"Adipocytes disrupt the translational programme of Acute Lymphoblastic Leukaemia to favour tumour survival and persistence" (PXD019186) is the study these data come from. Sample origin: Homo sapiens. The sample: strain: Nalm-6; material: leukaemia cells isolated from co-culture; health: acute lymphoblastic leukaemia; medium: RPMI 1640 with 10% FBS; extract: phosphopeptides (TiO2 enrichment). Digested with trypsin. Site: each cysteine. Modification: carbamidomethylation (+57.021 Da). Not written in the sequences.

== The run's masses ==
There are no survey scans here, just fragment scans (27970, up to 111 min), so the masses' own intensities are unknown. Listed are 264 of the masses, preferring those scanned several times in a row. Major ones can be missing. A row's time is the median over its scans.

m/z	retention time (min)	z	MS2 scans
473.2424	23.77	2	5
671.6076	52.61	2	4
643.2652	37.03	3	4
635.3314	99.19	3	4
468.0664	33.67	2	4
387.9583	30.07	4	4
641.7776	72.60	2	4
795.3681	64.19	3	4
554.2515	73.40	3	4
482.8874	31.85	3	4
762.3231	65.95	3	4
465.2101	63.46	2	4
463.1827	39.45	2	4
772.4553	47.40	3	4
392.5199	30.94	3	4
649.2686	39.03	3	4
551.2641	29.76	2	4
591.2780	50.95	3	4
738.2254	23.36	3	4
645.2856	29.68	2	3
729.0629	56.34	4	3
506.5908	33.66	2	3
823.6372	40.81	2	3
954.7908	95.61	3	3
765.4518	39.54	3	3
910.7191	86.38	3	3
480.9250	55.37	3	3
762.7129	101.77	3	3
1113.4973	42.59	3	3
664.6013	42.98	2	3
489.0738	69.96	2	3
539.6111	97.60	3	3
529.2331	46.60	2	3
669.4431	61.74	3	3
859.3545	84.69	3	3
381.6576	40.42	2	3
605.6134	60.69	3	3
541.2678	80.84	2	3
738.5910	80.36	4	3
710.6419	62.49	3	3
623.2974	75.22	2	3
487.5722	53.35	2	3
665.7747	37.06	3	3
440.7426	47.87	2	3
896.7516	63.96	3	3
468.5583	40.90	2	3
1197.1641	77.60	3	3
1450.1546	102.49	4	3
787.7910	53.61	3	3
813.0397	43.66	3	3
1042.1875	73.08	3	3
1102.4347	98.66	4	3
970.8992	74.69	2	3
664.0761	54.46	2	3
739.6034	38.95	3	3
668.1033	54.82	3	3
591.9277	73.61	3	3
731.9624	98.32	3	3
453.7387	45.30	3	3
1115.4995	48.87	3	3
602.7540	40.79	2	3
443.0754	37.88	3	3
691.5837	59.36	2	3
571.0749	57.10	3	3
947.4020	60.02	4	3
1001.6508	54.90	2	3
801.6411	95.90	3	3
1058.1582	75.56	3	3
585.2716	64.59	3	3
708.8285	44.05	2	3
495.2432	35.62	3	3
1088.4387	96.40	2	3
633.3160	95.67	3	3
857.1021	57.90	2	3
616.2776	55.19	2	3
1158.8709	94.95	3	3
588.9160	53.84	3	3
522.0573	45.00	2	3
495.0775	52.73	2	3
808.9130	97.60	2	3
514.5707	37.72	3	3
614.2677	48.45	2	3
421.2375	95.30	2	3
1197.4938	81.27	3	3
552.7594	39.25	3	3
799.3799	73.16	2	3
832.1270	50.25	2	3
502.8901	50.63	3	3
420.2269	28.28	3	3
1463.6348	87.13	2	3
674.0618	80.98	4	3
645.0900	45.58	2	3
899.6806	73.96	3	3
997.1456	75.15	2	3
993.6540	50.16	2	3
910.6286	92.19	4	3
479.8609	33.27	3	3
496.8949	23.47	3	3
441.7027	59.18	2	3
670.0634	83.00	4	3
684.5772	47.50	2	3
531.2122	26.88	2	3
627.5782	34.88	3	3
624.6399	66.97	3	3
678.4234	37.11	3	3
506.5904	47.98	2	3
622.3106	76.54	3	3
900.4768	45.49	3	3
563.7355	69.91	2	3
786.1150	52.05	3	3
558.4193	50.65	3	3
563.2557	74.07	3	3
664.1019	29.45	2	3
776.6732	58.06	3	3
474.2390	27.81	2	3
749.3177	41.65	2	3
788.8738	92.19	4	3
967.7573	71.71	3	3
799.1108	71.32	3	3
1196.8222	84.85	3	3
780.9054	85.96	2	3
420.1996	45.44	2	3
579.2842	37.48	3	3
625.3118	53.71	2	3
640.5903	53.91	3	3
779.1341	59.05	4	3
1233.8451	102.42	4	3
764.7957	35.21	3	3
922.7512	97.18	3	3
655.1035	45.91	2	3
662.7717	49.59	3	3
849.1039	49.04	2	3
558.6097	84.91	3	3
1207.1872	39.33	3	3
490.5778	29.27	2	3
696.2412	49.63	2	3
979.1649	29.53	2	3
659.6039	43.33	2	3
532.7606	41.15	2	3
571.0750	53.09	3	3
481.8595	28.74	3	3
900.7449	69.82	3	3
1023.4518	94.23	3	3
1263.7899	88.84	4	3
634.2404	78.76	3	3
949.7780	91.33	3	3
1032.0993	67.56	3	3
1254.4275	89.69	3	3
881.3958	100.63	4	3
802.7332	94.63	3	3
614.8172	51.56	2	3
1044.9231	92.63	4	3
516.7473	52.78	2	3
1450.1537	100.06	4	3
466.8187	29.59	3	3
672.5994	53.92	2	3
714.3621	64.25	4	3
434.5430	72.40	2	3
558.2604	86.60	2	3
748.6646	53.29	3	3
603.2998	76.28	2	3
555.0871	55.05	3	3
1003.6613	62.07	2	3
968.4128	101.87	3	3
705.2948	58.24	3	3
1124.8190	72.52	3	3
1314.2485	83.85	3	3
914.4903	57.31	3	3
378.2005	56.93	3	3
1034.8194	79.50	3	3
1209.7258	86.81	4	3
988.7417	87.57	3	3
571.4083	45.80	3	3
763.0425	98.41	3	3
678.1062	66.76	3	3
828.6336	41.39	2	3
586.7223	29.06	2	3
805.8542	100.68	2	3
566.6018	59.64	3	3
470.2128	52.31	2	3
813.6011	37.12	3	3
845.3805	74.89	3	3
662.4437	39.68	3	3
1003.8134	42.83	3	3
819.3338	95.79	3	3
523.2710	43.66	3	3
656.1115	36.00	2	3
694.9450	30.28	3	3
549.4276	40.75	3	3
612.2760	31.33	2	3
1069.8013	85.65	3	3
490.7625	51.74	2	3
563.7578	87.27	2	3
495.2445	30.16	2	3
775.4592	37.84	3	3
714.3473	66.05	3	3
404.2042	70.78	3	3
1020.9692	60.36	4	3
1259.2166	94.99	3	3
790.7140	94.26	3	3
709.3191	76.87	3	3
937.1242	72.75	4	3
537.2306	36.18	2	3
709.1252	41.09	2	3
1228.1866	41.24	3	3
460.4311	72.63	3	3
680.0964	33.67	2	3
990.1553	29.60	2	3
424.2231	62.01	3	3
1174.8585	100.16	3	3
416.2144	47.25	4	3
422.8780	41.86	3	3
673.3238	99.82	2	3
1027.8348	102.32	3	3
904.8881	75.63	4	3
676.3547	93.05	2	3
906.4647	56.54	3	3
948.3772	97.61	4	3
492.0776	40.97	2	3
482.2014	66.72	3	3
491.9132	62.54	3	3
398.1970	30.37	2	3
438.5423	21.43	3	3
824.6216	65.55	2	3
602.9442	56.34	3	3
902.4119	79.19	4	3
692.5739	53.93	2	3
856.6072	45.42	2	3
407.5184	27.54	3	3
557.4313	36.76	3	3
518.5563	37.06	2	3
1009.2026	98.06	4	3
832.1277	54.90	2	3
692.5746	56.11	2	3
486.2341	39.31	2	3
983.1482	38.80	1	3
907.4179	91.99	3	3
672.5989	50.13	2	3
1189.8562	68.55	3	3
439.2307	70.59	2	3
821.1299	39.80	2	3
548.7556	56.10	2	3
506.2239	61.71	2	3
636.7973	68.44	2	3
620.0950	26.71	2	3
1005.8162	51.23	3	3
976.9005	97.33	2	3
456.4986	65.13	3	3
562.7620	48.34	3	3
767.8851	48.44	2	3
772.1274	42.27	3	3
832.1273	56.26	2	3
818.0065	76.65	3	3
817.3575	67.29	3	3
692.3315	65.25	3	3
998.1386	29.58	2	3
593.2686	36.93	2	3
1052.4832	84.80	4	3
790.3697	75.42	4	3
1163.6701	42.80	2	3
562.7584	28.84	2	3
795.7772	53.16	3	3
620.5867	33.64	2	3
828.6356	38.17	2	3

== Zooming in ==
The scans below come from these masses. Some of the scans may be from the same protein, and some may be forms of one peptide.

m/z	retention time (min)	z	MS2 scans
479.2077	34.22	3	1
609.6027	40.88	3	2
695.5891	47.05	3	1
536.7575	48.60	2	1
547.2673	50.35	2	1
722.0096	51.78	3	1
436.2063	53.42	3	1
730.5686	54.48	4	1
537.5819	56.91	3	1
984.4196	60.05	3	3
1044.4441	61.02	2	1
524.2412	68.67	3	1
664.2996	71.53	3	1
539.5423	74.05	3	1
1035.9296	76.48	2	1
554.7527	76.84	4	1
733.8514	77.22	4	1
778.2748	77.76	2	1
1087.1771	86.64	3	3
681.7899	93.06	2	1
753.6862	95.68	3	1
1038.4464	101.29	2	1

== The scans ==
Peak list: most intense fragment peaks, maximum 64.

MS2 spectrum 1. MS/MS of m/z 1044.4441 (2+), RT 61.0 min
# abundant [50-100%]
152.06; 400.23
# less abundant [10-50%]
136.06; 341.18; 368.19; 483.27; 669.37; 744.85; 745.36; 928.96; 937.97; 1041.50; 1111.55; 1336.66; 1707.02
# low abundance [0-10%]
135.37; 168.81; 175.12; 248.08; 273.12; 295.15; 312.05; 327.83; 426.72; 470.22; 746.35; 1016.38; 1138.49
Best match: QGSITS[+79.9663]PQANEQSVT[+79.9663]PQR (85%)
Annotated peaks: 175.12 (y1), 400.23 (y3), 1138.49 (y9), 273.12 (b3), 483.27 (y4-H3PO4), 669.37 (y6-H3PO4), 1111.55 (y10-H3PO4), 1336.66 (y12-H3PO4), 368.19 (b4-H2O), 470.22 (b5-NH3)

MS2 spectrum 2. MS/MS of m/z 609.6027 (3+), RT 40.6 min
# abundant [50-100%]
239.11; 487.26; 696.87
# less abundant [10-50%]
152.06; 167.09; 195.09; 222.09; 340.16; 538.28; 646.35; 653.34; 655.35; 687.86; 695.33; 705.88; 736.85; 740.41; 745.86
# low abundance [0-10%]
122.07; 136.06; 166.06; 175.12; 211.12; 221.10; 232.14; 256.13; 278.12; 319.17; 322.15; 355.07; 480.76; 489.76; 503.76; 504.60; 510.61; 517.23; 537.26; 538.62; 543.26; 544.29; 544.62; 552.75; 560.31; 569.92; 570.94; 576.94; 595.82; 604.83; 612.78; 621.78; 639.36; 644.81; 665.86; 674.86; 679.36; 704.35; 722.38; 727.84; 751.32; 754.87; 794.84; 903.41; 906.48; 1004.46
Best match: THTTALAGRS[+79.9663]PS[+79.9663]PASGR (98%)
Annotated peaks: 175.12 (y1), 232.14 (y2), 319.17 (y3), 487.26 (y5), 751.32 (y7), 794.84 (y15++), 239.11 (b2), 340.16 (b3), 653.34 (y7-H3PO4), 517.23 (y10-H3PO4++), 552.75 (y11-H3PO4++), 644.81 (y13-H3PO4++), 695.33 (y14-H3PO4++), 745.86 (y15-H3PO4++), 221.10 (b2-H2O), 322.15 (b3-H2O), 489.76 (b10-H3PO4++), 538.28 (b11-H3PO4++), 621.78 (b12-H3PO4++), 211.12 (a2), 576.94 (parent-H3PO4+++), 256.13 (internal PAS)

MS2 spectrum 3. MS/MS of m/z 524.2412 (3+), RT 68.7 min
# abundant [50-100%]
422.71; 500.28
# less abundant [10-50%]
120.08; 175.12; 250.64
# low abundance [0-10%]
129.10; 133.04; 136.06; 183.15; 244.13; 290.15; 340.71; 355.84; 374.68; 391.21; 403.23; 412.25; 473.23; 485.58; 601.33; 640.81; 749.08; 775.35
Best match: FSRPSMS[+79.9663]PTPLDR (75%) / FSRPS[+79.9663]MSPTPLDR (20%)
The site of the modification is ambiguous.
Annotated peaks (top candidate): 175.12 (y1), 290.15 (y2), 403.23 (y3), 500.28 (y4), 250.64 (y4++), 601.33 (y5), 391.21 (b3), 775.35 (b7-H3PO4), 120.08 (F immonium)

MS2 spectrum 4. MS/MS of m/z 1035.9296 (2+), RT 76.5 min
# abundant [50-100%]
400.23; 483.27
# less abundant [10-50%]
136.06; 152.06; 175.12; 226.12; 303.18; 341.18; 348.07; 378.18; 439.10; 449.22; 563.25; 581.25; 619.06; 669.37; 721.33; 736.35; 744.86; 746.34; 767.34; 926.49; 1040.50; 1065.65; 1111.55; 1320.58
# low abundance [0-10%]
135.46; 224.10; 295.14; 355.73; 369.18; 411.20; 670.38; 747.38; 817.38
Best match: [-17.0265]-QGSITS[+79.9663]PQANEQSVT[+79.9663]PQR (60%) / [-17.0265]-QGSIT[+79.9663]SPQANEQSVT[+79.9663]PQR (35%)
The site of the modification is ambiguous.
Annotated peaks (top candidate): 175.12 (y1), 303.18 (y2), 400.23 (y3), 581.25 (y4), 767.34 (y6), 369.18 (b4), 483.27 (y4-H3PO4), 669.37 (y6-H3PO4), 1040.50 (y9-H3PO4), 1111.55 (y10-H3PO4), 341.18 (a4), 226.12 (internal PQ)

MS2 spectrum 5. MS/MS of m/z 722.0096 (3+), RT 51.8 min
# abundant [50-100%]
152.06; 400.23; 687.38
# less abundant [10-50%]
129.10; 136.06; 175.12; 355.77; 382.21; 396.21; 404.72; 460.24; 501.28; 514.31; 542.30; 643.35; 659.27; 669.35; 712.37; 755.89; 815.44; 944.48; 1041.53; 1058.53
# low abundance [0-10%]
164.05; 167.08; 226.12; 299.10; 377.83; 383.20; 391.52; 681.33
Best match: RQGSITS[+79.9663]PQANEQSVTPQR (98%)
Annotated peaks: 175.12 (y1), 400.23 (y3), 501.28 (y4), 687.38 (y6), 815.44 (y7), 944.48 (y8), 542.30 (b5), 643.35 (b6), 383.20 (y3-NH3), 712.37 (b7-H3PO4), 514.31 (a5), 226.12 (internal PQ)

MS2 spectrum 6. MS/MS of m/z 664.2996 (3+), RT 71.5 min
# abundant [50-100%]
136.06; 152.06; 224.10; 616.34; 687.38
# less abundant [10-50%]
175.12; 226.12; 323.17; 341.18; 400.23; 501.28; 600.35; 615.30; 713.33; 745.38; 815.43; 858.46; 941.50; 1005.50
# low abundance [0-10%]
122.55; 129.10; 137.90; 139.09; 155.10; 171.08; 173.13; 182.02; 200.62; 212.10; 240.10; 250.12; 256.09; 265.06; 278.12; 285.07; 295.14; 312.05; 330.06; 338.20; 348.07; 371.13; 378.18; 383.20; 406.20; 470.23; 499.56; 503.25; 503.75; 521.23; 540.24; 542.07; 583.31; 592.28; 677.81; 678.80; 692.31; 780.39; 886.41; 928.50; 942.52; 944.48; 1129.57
Compared with scan 5, this peptide measures about 173.13 Da lighter. Recurring here: that scan's y1, y3, y4, y6, y7 and y8. Moved by the same mass: that scan's b6 to 470.23 (b5 here).
Best match: [-17.0265]-QGSITS[+79.9663]PQANEQSVTPQR (95%)
Annotated peaks: 175.12 (y1), 400.23 (y3), 200.62 (y3++), 501.28 (y4), 600.35 (y5), 687.38 (y6), 815.43 (y7), 944.48 (y8), 1129.57 (y10), 256.09 (b3), 470.23 (b5), 383.20 (y3-NH3), 583.31 (y5-NH3), 540.24 (internal PQANE)

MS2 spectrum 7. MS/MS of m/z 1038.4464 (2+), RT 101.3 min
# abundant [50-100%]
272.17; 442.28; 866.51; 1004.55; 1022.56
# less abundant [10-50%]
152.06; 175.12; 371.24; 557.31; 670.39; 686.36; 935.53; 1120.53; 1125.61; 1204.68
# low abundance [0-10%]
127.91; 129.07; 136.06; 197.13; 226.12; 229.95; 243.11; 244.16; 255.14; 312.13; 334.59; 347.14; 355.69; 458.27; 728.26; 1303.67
Best match: AGMSS[+79.9663]NQSISS[+79.9663]PVLDAVPR (45%) / AGMSSNQS[+79.9663]ISS[+79.9663]PVLDAVPR (40%) / AGMS[+79.9663]SNQSISS[+79.9663]PVLDAVPR (10%)
The site of the modification is ambiguous.
Annotated peaks (top candidate): 175.12 (y1), 272.17 (y2), 371.24 (y3), 442.28 (y4), 557.31 (y5), 670.39 (y6), 866.51 (y8), 1120.53 (y10), 129.07 (b2), 347.14 (b4), 255.14 (y2-NH3), 935.53 (y9-H3PO4), 1022.56 (y10-H3PO4), 197.13 (internal PV), 243.11 (internal NQ)

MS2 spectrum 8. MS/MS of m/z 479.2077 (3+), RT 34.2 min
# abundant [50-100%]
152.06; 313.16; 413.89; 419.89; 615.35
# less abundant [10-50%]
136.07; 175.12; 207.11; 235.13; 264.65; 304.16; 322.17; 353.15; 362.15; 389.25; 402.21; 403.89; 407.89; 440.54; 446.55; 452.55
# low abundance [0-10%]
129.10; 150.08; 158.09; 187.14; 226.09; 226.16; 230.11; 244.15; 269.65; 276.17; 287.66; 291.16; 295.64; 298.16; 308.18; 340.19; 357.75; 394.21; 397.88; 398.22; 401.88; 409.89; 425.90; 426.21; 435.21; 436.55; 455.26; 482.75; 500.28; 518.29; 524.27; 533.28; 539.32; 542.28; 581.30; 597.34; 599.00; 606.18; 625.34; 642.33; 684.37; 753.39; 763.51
Best match: RS[+79.9663]SRSS[+79.9663]PELTR (35%) / RSS[+79.9663]RSS[+79.9663]PELTR (30%) / RSSRS[+79.9663]S[+79.9663]PELTR (20%)
The site of the modification is ambiguous.
Annotated peaks (top candidate): 175.12 (y1), 276.17 (y2), 389.25 (y3), 518.29 (y4), 615.35 (y5), 308.18 (y5++), 158.09 (y1-NH3), 500.28 (y4-H2O), 597.34 (y5-H2O), 684.37 (y6-H3PO4), 313.16 (b3-H3PO4), 362.15 (b6-H3PO4++), 446.55 (parent-H3PO4+++), 340.19 (internal PEL)

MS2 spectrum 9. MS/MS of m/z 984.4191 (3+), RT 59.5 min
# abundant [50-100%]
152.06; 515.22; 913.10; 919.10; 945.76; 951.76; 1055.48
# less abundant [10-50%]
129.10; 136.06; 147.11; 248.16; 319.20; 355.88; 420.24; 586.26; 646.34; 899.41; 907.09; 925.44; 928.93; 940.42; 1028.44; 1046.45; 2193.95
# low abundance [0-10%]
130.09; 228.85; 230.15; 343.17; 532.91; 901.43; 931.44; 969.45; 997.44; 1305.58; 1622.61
Best match: RGEGDAPFS[+79.9663]EPGTTSTQRPSS[+79.9663]PETATK (40%) / RGEGDAPFSEPGTTS[+79.9663]TQRPSS[+79.9663]PETATK (15%) / RGEGDAPFSEPGT[+79.9663]TSTQRPSS[+79.9663]PETATK (10%) / RGEGDAPFSEPGTT[+79.9663]STQRPSS[+79.9663]PETATK (5%)
The site of the modification is ambiguous.
Annotated peaks (top candidate): 147.11 (y1), 248.16 (y2), 319.20 (y3), 420.24 (y4), 646.34 (y6), 343.17 (b3), 515.22 (b5), 586.26 (b6), 129.10 (y1-H2O), 130.09 (y1-NH3), 230.15 (y2-H2O), 1028.44 (b10-H3PO4), 928.93 (b18-H3PO4++), 951.76 (parent-H3PO4+++)

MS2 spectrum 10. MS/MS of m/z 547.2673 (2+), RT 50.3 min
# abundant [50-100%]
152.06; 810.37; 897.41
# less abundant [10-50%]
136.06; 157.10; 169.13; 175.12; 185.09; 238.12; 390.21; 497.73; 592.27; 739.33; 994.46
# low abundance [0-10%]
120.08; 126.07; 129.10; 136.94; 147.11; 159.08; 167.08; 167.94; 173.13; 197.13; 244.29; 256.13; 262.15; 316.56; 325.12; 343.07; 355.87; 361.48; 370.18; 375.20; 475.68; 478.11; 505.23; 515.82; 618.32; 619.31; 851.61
Best match: VPSAFSDQSR (99%)
Annotated peaks: 175.12 (y1), 262.15 (y2), 390.21 (y3), 505.23 (y4), 592.27 (y5), 739.33 (y6), 370.18 (y6++), 810.37 (y7), 897.41 (y8), 994.46 (y9), 497.73 (y9++), 197.13 (b2), 169.13 (a2), 157.10 (internal PS-CO), 159.08 (internal SA), 167.08 (internal PS-H2O), 185.09 (internal PS), 238.12 (internal PSA-H2O), 256.13 (internal PSA), 120.08 (F immonium)

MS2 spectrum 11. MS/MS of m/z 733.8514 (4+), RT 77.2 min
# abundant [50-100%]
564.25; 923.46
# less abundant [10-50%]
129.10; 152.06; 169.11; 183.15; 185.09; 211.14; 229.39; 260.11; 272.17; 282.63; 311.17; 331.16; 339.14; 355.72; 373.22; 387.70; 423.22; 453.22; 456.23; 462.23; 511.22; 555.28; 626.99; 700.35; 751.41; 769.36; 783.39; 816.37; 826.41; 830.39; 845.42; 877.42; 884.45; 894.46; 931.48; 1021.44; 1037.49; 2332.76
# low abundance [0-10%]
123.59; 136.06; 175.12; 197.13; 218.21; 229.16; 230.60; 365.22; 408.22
Best match: HGGSPQPLATTPLSQEPVNPPSEAS[+79.9663]PTR (75%) / HGGSPQPLATTPLSQEPVNPPS[+79.9663]EASPTR (15%)
The site of the modification is ambiguous.
Annotated peaks (top candidate): 175.12 (y1), 373.22 (y3), 1021.44 (y9), 511.22 (y9++), 339.14 (b4), 564.25 (b6), 282.63 (b6++), 331.16 (b7++), 387.70 (b8++), 845.42 (b9), 423.22 (b9++), 826.41 (y8-H3PO4), 923.46 (y9-H3PO4), 462.23 (y9-H3PO4++), 1037.49 (y10-H3PO4), 894.46 (y17-H3PO4++), 183.15 (internal PL-CO), 185.09 (internal SP), 197.13 (internal PV), 211.14 (internal PL), 311.17 (internal PVN), 408.22 (internal PVNP), 555.28 (internal PLSQE)

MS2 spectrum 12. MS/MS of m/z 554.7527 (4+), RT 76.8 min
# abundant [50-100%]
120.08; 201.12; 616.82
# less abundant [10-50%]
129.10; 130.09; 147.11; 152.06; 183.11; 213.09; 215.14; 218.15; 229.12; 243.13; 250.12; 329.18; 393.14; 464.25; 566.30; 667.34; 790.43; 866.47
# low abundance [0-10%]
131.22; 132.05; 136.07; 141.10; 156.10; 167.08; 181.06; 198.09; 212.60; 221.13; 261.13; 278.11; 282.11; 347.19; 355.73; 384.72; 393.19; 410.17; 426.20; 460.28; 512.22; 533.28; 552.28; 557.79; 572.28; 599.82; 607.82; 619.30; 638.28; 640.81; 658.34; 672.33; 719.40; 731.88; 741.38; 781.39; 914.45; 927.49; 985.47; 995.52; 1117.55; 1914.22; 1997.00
Best match: DLQS[+79.9663]PDFTTGFHSDKIEAK (98%)
Annotated peaks: 147.11 (y1), 218.15 (y2), 347.19 (y3), 460.28 (y4), 790.43 (y7), 927.49 (y8), 464.25 (y8++), 566.30 (y10++), 616.82 (y11++), 667.34 (y12++), 229.12 (b2), 129.10 (y1-H2O), 130.09 (y1-NH3), 607.82 (y11-H2O++), 658.34 (y12-H2O++), 426.20 (b4-H3PO4), 638.28 (b6-H3PO4), 201.12 (a2), 329.18 (a3), 213.09 (internal PD), 215.14 (internal IE-CO), 243.13 (internal IE), 120.08 (F immonium)

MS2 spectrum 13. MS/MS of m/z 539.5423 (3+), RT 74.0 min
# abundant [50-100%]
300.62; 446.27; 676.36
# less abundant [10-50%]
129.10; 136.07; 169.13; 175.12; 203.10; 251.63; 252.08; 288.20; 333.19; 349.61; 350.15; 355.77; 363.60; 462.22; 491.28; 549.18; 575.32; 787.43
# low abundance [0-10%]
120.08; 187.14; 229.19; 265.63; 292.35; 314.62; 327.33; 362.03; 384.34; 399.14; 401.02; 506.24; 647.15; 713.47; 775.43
Best match: S[+79.9663]RSS[+79.9663]S[+79.9663]PVTELASR (35%) / S[+79.9663]RS[+79.9663]SS[+79.9663]PVTELASR (30%) / SRS[+79.9663]S[+79.9663]S[+79.9663]PVTELASR (25%) / S[+79.9663]RS[+79.9663]S[+79.9663]SPVTELASR (10%)
The site of the modification is ambiguous.
Annotated peaks (top candidate): 175.12 (y1), 333.19 (y3), 446.27 (y4), 575.32 (y5), 676.36 (y6), 775.43 (y7), 647.15 (b5-H3PO4)

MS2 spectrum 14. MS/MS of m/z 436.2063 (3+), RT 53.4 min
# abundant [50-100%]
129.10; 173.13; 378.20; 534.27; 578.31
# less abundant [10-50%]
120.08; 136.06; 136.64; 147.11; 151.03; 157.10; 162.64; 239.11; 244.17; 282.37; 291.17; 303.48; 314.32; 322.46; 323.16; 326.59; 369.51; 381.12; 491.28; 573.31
Best match: AQT[+79.9663]PPGPSLSGSK (99%)
Annotated peaks: 147.11 (y1), 291.17 (y3), 378.20 (y4), 491.28 (y5), 578.31 (y6), 381.12 (b3), 129.10 (y1-H2O), 534.27 (b6-H3PO4)

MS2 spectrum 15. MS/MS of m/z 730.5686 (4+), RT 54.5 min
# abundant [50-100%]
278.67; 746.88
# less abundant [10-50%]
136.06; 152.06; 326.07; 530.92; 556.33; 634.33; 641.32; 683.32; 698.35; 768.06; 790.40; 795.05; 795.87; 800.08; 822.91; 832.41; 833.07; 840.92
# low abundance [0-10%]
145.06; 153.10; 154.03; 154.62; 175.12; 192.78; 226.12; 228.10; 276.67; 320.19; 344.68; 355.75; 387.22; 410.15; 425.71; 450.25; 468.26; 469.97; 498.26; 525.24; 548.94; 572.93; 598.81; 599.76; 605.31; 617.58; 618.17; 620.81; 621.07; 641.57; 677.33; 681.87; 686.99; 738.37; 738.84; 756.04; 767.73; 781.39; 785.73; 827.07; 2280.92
Best match: SGT[+79.9663]PPRQGS[+79.9663]ITSPQANEQSVT[+79.9663]PQRR (60%) / SGT[+79.9663]PPRQGSITS[+79.9663]PQANEQSVT[+79.9663]PQRR (10%) / SGT[+79.9663]PPRQGSIT[+79.9663]SPQANEQSVT[+79.9663]PQRR (5%) / SGT[+79.9663]PPRQGS[+79.9663]ITSPQANEQS[+79.9663]VTPQRR (5%)
The site of the modification is ambiguous.
Annotated peaks (top candidate): 175.12 (y1), 556.33 (y4), 278.67 (y4++), 683.32 (y11++), 795.87 (y13++), 530.92 (y13+++), 145.06 (b2), 326.07 (b3), 320.19 (y5-H3PO4++), 598.81 (y10-H3PO4++), 634.33 (y11-H3PO4++), 698.35 (y12-H3PO4++), 738.84 (y12-NH3++), 746.88 (y13-H3PO4++), 790.40 (y14-H3PO4++), 840.92 (y15-H3PO4++), 228.10 (b3-H3PO4), 226.12 (internal PQ)

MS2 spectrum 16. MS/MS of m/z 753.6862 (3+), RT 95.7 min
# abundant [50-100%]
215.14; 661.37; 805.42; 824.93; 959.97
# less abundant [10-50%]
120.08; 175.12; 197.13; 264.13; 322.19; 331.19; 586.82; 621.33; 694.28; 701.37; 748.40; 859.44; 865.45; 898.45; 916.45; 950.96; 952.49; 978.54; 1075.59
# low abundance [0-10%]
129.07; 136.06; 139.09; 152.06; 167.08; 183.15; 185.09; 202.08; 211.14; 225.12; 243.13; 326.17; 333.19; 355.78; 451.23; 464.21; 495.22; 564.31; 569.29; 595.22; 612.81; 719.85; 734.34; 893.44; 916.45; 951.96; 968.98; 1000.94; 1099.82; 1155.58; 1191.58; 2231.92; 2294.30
Best match: ELSNS[+79.9663]PLRENSFGSPLEFR (99%)
Annotated peaks: 175.12 (y1), 322.19 (y2), 451.23 (y3), 564.31 (y4), 661.37 (y5), 331.19 (y5++), 748.40 (y6), 805.42 (y7), 952.49 (y8), 719.85 (y12++), 824.93 (y14++), 243.13 (b2), 859.44 (y15-H3PO4++), 916.45 (y16-H3PO4++), 959.97 (y17-H3PO4++), 225.12 (b2-H2O), 215.14 (a2), 167.08 (internal SP-H2O), 183.15 (internal PL-CO), 185.09 (internal SP), 202.08 (internal SN), 211.14 (internal PL), 120.08 (F immonium)

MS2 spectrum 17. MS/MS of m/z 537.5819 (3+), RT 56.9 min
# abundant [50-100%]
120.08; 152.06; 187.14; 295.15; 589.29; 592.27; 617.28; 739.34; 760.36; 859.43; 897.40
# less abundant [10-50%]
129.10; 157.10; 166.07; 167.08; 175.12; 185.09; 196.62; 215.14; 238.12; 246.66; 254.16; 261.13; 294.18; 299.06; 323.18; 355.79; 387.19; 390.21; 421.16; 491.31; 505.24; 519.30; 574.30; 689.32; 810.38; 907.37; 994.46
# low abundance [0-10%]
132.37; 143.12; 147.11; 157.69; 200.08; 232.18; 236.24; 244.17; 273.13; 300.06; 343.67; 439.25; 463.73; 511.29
Compared with scan 10, this peptide measures about 517.20 Da heavier. Recurring here: scan 10's y1, y3, y4, y5, y6, y7, y8 and y9.
Best match: PRS[+79.9663]PVPSAFSDQSR (99%)
Annotated peaks: 175.12 (y1), 390.21 (y3), 505.24 (y4), 592.27 (y5), 739.34 (y6), 810.38 (y7), 897.40 (y8), 994.46 (y9), 254.16 (b2), 421.16 (b3), 617.28 (b5), 323.18 (b3-H3PO4), 519.30 (b5-H3PO4), 589.29 (a5), 157.10 (internal PS-CO), 167.08 (internal PS-H2O), 185.09 (internal PS), 294.18 (internal PVP), 120.08 (F immonium)

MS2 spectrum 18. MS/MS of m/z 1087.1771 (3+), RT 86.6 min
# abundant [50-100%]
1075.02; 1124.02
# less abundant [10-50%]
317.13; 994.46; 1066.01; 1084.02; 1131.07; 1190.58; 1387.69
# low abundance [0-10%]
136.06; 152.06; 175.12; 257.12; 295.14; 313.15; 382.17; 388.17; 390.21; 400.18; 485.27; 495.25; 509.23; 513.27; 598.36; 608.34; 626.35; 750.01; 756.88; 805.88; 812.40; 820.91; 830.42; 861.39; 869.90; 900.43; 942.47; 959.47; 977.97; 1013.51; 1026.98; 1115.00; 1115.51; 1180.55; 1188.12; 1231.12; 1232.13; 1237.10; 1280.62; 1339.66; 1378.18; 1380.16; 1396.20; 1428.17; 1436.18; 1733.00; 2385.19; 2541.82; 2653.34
Against scan 17, the neutral mass is about 1648.79 Da heavier. Shared peaks include scan 17's y1, y3 and y9.
Best match: MGQAPSQSLLPPAQDQPRS[+79.9663]PVPSAFSDQSR (90%)
Annotated peaks: 175.12 (y1), 390.21 (y3), 994.46 (y9), 1190.58 (y11), 805.88 (y14++), 869.90 (y15++), 1124.02 (y20++), 1180.55 (y21++), 1237.10 (y22++), 1280.62 (y23++), 317.13 (b3), 388.17 (b4), 900.43 (b9), 1013.51 (b10), 756.88 (y14-H3PO4++), 820.91 (y15-H3PO4++), 861.39 (y15-NH3++), 977.97 (y18-H3PO4++), 1075.02 (y20-H3PO4++), 1115.00 (y20-H2O++), 1115.51 (y20-NH3++), 1188.12 (y22-H3PO4++), 1387.69 (y26-H3PO4++), 1428.17 (y26-NH3++), 257.12 (internal GQA), 295.14 (internal PSQ-H2O), 313.15 (internal PSQ), 400.18 (internal PSQS), 509.23 (internal PPAQD), 513.27 (internal PSQSL), 626.35 (internal PSQSLL)

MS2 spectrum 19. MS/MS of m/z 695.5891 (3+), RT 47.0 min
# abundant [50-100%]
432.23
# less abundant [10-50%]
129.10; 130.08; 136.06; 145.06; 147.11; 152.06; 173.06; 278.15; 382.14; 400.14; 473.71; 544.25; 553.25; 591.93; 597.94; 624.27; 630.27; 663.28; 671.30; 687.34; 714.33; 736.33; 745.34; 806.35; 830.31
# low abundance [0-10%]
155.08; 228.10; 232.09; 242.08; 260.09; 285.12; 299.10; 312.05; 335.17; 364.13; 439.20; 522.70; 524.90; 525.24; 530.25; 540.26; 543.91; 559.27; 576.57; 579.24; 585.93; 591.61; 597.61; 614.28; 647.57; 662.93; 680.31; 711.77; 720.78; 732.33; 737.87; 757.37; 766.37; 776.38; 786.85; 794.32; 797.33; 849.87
Best match: DGSGT[+79.9663]PSRHS[+79.9663]LSGSS[+79.9663]PGMK (35%) / DGSGT[+79.9663]PSRHS[+79.9663]LS[+79.9663]GSSPGMK (15%) / DGSGT[+79.9663]PSRHS[+79.9663]LSGS[+79.9663]SPGMK (10%) / DGS[+79.9663]GTPSRHS[+79.9663]LSGSS[+79.9663]PGMK (10%)
The site of the modification is ambiguous.
Annotated peaks (top candidate): 147.11 (y1), 278.15 (y2), 335.17 (y3), 432.23 (y4), 830.31 (y8), 794.32 (y14++), 173.06 (b2), 260.09 (b3), 129.10 (y1-H2O), 130.08 (y1-NH3), 732.33 (y8-H3PO4), 745.34 (y14-H3PO4++), 242.08 (b3-H2O), 299.10 (b4-H2O), 400.14 (b5-H3PO4), 439.20 (b9-H3PO4++), 522.70 (b10-H3PO4++), 579.24 (b11-H3PO4++), 145.06 (a2), 232.09 (a3), 662.93 (parent-H3PO4+++)

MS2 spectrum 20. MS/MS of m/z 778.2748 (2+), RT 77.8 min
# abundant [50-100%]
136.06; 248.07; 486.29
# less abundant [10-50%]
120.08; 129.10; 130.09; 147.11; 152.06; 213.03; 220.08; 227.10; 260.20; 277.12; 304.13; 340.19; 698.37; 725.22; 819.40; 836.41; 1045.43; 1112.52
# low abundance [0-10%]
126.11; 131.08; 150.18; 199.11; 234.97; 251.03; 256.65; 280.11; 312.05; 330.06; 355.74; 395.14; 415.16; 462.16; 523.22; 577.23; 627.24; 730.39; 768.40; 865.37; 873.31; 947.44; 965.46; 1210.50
Best match: SCFES[+79.9663]S[+79.9663]PDPELK (99%)
Annotated peaks: 147.11 (y1), 260.20 (y2), 486.29 (y4), 698.37 (y6), 865.37 (y7), 248.07 (b2), 395.14 (b3), 129.10 (y1-H2O), 130.09 (y1-NH3), 1210.50 (y10-H3PO4), 220.08 (a2), 199.11 (internal PE-CO), 227.10 (internal PE), 277.12 (internal FE), 340.19 (internal PEL), 120.08 (F immonium)

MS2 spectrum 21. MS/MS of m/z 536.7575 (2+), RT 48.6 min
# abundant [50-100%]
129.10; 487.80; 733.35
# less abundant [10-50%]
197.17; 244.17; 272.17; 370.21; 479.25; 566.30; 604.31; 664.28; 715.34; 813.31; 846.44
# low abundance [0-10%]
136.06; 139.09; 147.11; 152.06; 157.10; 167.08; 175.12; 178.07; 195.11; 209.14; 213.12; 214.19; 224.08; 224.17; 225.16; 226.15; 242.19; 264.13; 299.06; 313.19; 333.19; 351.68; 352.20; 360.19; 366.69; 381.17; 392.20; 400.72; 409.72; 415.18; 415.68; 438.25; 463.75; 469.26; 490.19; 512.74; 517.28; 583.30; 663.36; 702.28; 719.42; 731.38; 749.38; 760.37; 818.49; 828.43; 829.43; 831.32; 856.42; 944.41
Best match: KIESFGS[+79.9663]PK (99%)
Annotated peaks: 147.11 (y1), 244.17 (y2), 702.28 (y6), 831.32 (y7), 944.41 (y8), 242.19 (b2), 415.18 (b7++), 129.10 (y1-H2O), 226.15 (y2-H2O), 313.19 (y3-H3PO4), 370.21 (y4-H3PO4), 517.28 (y5-H3PO4), 604.31 (y6-H3PO4), 733.35 (y7-H3PO4), 813.31 (y7-H2O), 846.44 (y8-H3PO4), 224.17 (b2-H2O), 225.16 (b2-NH3), 731.38 (b7-H3PO4), 828.43 (b8-H3PO4), 214.19 (a2)

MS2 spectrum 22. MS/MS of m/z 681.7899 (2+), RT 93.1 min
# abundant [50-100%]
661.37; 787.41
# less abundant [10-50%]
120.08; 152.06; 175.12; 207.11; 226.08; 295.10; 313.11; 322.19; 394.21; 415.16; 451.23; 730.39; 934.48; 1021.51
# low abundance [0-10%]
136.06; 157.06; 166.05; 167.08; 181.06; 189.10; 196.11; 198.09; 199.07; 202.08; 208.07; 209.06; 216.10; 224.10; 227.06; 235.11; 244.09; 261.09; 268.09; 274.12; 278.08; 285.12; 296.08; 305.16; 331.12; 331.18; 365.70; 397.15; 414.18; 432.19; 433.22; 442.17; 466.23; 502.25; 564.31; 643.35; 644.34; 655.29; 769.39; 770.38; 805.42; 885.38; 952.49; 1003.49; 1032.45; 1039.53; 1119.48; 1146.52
Relative to scan 16, the neutral mass is about 896.47 Da lighter. The peaks in common include that scan's y1, y2, y3, y4, y5 and y5++.
Best match: ENSFGS[+79.9663]PLEFR (99%)
Annotated peaks: 175.12 (y1), 322.19 (y2), 451.23 (y3), 564.31 (y4), 661.37 (y5), 331.18 (y5++), 885.38 (y7), 1032.45 (y8), 1119.48 (y9), 244.09 (b2), 331.12 (b3), 305.16 (y2-NH3), 433.22 (y3-H2O), 643.35 (y5-H2O), 644.34 (y5-NH3), 730.39 (y6-H3PO4), 365.70 (y6-H3PO4++), 787.41 (y7-H3PO4), 394.21 (y7-H3PO4++), 934.48 (y8-H3PO4), 1021.51 (y9-H3PO4), 226.08 (b2-H2O), 313.11 (b3-H2O), 216.10 (a2), 202.08 (internal NS), 207.11 (internal SF-CO), 235.11 (internal SF), 120.08 (F immonium)

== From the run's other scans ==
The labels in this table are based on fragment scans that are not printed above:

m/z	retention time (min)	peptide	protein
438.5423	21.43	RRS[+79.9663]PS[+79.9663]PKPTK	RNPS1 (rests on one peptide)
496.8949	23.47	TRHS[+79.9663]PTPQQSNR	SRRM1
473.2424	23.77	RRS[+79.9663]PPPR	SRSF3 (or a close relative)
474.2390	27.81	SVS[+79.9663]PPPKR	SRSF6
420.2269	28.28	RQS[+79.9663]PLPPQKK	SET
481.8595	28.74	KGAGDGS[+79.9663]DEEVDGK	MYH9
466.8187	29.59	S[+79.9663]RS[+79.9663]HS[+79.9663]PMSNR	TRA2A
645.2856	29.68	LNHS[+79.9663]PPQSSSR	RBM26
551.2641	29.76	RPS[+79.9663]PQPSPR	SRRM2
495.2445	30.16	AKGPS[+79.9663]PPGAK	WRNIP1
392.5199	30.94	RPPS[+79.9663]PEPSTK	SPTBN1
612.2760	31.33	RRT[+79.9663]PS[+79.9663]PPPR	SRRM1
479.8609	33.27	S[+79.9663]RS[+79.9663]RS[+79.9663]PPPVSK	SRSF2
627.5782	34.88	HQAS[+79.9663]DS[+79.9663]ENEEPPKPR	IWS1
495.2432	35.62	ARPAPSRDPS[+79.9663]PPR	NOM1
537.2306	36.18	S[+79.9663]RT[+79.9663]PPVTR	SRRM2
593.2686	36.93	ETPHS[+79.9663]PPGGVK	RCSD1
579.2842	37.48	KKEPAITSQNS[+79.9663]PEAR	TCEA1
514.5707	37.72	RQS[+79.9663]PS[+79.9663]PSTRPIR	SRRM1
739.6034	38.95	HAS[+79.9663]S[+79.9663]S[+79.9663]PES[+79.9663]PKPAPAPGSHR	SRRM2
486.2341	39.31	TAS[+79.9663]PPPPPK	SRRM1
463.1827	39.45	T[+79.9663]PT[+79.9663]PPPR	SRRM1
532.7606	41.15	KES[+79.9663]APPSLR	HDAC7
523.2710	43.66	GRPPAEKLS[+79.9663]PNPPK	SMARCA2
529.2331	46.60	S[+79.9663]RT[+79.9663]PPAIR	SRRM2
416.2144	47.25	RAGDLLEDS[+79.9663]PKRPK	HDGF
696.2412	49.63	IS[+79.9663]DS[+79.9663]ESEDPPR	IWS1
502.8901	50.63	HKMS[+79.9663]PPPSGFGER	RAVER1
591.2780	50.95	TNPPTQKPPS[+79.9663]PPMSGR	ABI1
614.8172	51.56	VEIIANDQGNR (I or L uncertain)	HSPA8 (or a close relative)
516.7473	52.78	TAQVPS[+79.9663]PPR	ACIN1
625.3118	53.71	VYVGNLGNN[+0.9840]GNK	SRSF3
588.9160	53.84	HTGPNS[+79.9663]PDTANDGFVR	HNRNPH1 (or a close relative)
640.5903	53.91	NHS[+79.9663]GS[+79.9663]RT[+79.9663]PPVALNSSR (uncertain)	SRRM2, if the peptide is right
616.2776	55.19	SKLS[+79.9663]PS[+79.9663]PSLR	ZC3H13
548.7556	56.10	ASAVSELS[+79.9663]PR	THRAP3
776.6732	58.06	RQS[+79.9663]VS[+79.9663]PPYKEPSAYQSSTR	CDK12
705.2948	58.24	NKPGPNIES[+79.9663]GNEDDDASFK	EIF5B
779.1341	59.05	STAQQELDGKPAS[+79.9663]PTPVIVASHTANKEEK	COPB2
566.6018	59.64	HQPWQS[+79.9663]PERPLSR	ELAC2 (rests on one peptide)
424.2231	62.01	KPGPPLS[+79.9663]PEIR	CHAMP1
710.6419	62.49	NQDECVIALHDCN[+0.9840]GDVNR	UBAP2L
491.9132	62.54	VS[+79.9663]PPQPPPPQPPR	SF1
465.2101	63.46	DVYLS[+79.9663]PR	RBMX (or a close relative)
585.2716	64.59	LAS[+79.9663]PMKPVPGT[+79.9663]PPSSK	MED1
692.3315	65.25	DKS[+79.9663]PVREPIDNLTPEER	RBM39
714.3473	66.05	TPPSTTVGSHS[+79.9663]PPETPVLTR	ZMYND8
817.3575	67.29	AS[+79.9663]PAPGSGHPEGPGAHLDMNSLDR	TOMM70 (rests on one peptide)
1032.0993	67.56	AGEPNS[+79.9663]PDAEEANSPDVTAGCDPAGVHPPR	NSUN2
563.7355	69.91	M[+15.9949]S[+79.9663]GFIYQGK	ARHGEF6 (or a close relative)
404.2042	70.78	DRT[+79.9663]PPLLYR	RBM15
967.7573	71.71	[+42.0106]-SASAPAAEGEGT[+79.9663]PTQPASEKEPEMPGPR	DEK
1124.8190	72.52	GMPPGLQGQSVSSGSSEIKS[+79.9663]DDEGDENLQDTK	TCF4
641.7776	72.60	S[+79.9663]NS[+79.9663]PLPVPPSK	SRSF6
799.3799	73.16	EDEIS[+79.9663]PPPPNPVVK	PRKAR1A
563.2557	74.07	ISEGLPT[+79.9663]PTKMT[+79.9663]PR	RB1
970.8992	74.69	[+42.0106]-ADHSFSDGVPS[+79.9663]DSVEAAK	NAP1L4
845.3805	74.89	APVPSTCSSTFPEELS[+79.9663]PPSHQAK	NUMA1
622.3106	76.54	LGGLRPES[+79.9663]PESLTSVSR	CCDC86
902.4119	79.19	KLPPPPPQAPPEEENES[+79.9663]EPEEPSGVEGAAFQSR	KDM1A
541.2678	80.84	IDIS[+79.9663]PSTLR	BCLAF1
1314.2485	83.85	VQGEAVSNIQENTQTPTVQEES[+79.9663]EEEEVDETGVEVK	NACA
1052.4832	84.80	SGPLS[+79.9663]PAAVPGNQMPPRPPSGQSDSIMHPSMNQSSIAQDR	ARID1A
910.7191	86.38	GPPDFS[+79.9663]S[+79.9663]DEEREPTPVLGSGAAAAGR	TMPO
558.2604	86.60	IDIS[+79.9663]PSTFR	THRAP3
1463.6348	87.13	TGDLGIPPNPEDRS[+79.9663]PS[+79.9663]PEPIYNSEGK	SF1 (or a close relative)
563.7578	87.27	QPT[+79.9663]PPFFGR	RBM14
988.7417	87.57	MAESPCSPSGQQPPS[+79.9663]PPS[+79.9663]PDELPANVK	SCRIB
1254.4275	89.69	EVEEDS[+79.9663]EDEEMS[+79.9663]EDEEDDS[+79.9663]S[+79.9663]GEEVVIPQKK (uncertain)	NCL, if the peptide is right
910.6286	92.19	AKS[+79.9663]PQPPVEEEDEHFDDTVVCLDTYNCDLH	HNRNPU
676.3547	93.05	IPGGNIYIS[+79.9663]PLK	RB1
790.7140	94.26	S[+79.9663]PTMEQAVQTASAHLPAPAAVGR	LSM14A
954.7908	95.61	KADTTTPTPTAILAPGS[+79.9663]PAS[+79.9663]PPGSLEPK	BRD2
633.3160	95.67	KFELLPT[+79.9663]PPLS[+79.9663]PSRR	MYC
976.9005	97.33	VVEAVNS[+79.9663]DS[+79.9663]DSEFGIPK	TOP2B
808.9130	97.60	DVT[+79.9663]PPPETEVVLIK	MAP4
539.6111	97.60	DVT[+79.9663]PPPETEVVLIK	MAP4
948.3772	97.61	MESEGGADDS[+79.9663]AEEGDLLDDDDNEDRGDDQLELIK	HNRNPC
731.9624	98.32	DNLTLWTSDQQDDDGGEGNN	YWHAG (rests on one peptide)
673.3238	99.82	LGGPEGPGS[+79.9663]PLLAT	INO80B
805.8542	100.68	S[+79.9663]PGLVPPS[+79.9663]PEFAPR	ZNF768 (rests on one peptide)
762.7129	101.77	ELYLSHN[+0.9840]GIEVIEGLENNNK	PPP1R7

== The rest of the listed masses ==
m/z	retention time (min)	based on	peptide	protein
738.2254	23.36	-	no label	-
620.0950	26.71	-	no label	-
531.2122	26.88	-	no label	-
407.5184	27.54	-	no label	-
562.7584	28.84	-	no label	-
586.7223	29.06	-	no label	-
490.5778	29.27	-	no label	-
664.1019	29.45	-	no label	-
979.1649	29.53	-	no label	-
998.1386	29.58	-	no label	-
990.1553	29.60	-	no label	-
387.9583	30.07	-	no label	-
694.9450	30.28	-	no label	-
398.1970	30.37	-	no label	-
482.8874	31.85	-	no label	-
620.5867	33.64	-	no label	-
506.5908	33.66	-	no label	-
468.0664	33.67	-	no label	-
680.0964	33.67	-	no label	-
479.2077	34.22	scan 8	RS[+79.9663]SRSS[+79.9663]PELTR (site uncertain)	SRRM2
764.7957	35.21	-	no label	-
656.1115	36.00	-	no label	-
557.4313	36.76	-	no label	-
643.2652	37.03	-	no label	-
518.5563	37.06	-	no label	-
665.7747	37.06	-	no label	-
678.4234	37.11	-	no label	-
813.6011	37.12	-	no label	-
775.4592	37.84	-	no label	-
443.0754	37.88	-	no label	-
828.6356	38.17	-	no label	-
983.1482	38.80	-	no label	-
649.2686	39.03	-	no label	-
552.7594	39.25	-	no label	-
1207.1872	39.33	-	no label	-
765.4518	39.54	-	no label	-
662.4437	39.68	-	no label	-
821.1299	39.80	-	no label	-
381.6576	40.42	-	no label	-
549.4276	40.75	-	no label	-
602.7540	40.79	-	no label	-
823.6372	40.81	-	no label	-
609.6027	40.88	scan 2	THTTALAGRS[+79.9663]PS[+79.9663]PASGR	SRRM2
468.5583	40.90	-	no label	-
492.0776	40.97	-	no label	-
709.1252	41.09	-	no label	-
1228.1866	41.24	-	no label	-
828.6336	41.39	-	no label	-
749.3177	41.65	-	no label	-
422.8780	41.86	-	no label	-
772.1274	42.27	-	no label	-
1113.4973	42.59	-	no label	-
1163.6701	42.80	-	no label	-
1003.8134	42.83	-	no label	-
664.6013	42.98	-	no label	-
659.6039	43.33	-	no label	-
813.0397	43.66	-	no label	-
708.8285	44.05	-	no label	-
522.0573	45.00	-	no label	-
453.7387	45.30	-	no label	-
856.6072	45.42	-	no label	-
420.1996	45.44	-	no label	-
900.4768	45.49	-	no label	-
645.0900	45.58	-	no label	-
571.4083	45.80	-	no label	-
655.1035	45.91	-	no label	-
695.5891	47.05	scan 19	DGSGT[+79.9663]PSRHS[+79.9663]LSGSS[+79.9663]PGMK (only a guess)	SRRM2, if the peptide is right
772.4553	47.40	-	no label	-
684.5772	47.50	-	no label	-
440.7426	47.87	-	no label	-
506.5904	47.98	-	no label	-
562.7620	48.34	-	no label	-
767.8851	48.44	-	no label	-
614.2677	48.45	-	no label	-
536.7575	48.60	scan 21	KIESFGS[+79.9663]PK	RANBP2
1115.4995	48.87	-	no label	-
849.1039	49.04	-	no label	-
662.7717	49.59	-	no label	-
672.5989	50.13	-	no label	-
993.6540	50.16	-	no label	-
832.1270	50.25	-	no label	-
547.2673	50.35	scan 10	VPSAFSDQSR	SRRM2
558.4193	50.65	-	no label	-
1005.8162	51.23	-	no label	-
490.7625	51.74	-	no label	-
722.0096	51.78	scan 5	RQGSITS[+79.9663]PQANEQSVTPQR	SRRM2
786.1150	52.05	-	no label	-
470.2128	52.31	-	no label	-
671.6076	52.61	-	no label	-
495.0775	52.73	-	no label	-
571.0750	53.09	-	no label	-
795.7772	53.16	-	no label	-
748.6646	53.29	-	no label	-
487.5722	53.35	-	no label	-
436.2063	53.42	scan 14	AQT[+79.9663]PPGPSLSGSK	SRRM2
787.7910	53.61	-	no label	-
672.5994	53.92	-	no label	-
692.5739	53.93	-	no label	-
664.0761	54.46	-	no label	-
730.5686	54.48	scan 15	SGT[+79.9663]PPRQGS[+79.9663]ITSPQANEQSVT[+79.9663]PQRR (uncertain)	SRRM2, if the peptide is right
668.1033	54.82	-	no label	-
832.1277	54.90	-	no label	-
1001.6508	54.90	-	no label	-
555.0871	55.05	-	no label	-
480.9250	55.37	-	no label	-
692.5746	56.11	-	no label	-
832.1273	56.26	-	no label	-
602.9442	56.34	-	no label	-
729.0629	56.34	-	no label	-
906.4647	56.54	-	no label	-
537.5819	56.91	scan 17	PRS[+79.9663]PVPSAFSDQSR	SRRM2
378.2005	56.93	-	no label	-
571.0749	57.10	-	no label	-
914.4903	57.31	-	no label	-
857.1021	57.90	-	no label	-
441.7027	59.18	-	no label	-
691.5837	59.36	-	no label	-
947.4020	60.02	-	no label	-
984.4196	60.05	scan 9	RGEGDAPFS[+79.9663]EPGTTSTQRPSS[+79.9663]PETATK (only a guess)	SRRM2, if the peptide is right
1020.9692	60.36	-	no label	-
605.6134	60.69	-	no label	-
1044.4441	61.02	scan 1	QGSITS[+79.9663]PQANEQSVT[+79.9663]PQR	SRRM2
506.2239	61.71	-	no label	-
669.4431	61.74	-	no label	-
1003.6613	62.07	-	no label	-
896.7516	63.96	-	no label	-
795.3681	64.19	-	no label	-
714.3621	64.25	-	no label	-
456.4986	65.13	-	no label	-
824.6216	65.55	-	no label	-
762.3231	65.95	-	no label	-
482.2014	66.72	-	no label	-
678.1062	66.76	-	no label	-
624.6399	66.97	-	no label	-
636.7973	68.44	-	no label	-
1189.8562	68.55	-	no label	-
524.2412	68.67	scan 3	FSRPSMS[+79.9663]PTPLDR (site uncertain)	SRRM2
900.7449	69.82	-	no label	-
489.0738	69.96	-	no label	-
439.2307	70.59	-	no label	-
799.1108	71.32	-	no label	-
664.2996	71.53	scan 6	[-17.0265]-QGSITS[+79.9663]PQANEQSVTPQR	SRRM2
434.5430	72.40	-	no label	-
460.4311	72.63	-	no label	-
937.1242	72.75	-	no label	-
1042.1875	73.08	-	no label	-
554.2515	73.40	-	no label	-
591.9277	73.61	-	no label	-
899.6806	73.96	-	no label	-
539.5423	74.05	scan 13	S[+79.9663]RSS[+79.9663]S[+79.9663]PVTELASR (site uncertain)	SRRM2
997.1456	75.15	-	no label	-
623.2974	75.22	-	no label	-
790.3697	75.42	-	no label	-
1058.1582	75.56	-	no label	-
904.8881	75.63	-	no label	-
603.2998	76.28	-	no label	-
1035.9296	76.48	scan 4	[-17.0265]-QGSITS[+79.9663]PQANEQSVT[+79.9663]PQR (site uncertain)	SRRM2
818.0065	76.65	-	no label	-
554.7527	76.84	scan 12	DLQS[+79.9663]PDFTTGFHSDKIEAK	IBTK
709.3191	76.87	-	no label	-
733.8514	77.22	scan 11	HGGSPQPLATTPLSQEPVNPPSEAS[+79.9663]PTR (site uncertain)	SRRM2
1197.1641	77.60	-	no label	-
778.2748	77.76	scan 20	SCFES[+79.9663]S[+79.9663]PDPELK	SRRM2
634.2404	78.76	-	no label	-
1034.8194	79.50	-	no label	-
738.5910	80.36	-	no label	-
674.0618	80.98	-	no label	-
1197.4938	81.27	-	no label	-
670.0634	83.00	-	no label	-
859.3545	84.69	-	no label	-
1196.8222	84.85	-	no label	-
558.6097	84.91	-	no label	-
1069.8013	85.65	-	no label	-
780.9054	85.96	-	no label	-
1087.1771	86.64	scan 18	MGQAPSQSLLPPAQDQPRS[+79.9663]PVPSAFSDQSR	SRRM2
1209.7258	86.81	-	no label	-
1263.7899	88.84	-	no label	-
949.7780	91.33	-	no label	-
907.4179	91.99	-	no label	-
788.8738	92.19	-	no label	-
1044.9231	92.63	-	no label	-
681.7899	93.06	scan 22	ENSFGS[+79.9663]PLEFR	SRRM2
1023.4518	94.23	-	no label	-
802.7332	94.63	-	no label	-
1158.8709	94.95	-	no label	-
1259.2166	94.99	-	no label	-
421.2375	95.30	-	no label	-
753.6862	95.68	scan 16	ELSNS[+79.9663]PLRENSFGSPLEFR	SRRM2
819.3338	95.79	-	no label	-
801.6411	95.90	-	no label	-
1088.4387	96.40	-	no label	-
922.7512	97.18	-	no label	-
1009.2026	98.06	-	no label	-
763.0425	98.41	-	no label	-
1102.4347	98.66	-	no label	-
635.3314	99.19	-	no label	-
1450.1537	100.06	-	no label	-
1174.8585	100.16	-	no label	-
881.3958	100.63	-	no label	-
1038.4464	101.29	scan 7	AGMSS[+79.9663]NQSISS[+79.9663]PVLDAVPR (site uncertain)	SRRM2
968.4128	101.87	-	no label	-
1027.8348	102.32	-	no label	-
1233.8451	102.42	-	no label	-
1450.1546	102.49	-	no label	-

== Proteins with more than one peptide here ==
- Scans 1, 2, 3, 4, 5, 6, 7, 8, 10, 11, 13, 14, 16, 17, 18, 20 and 22: 15 peptides of Serine/arginine repetitive matrix protein 2 (SRRM2, Q9UQ35). These scans cover residues 286-302, 374-401, 851-869, 871-882, 1001-1013, 1099-1111, 1316-1334, 1394-1412, 1689-1699, 2117-2129 and 2431-2460 of its 2752 residues. Scans 9, 15 and 19 may belong here too.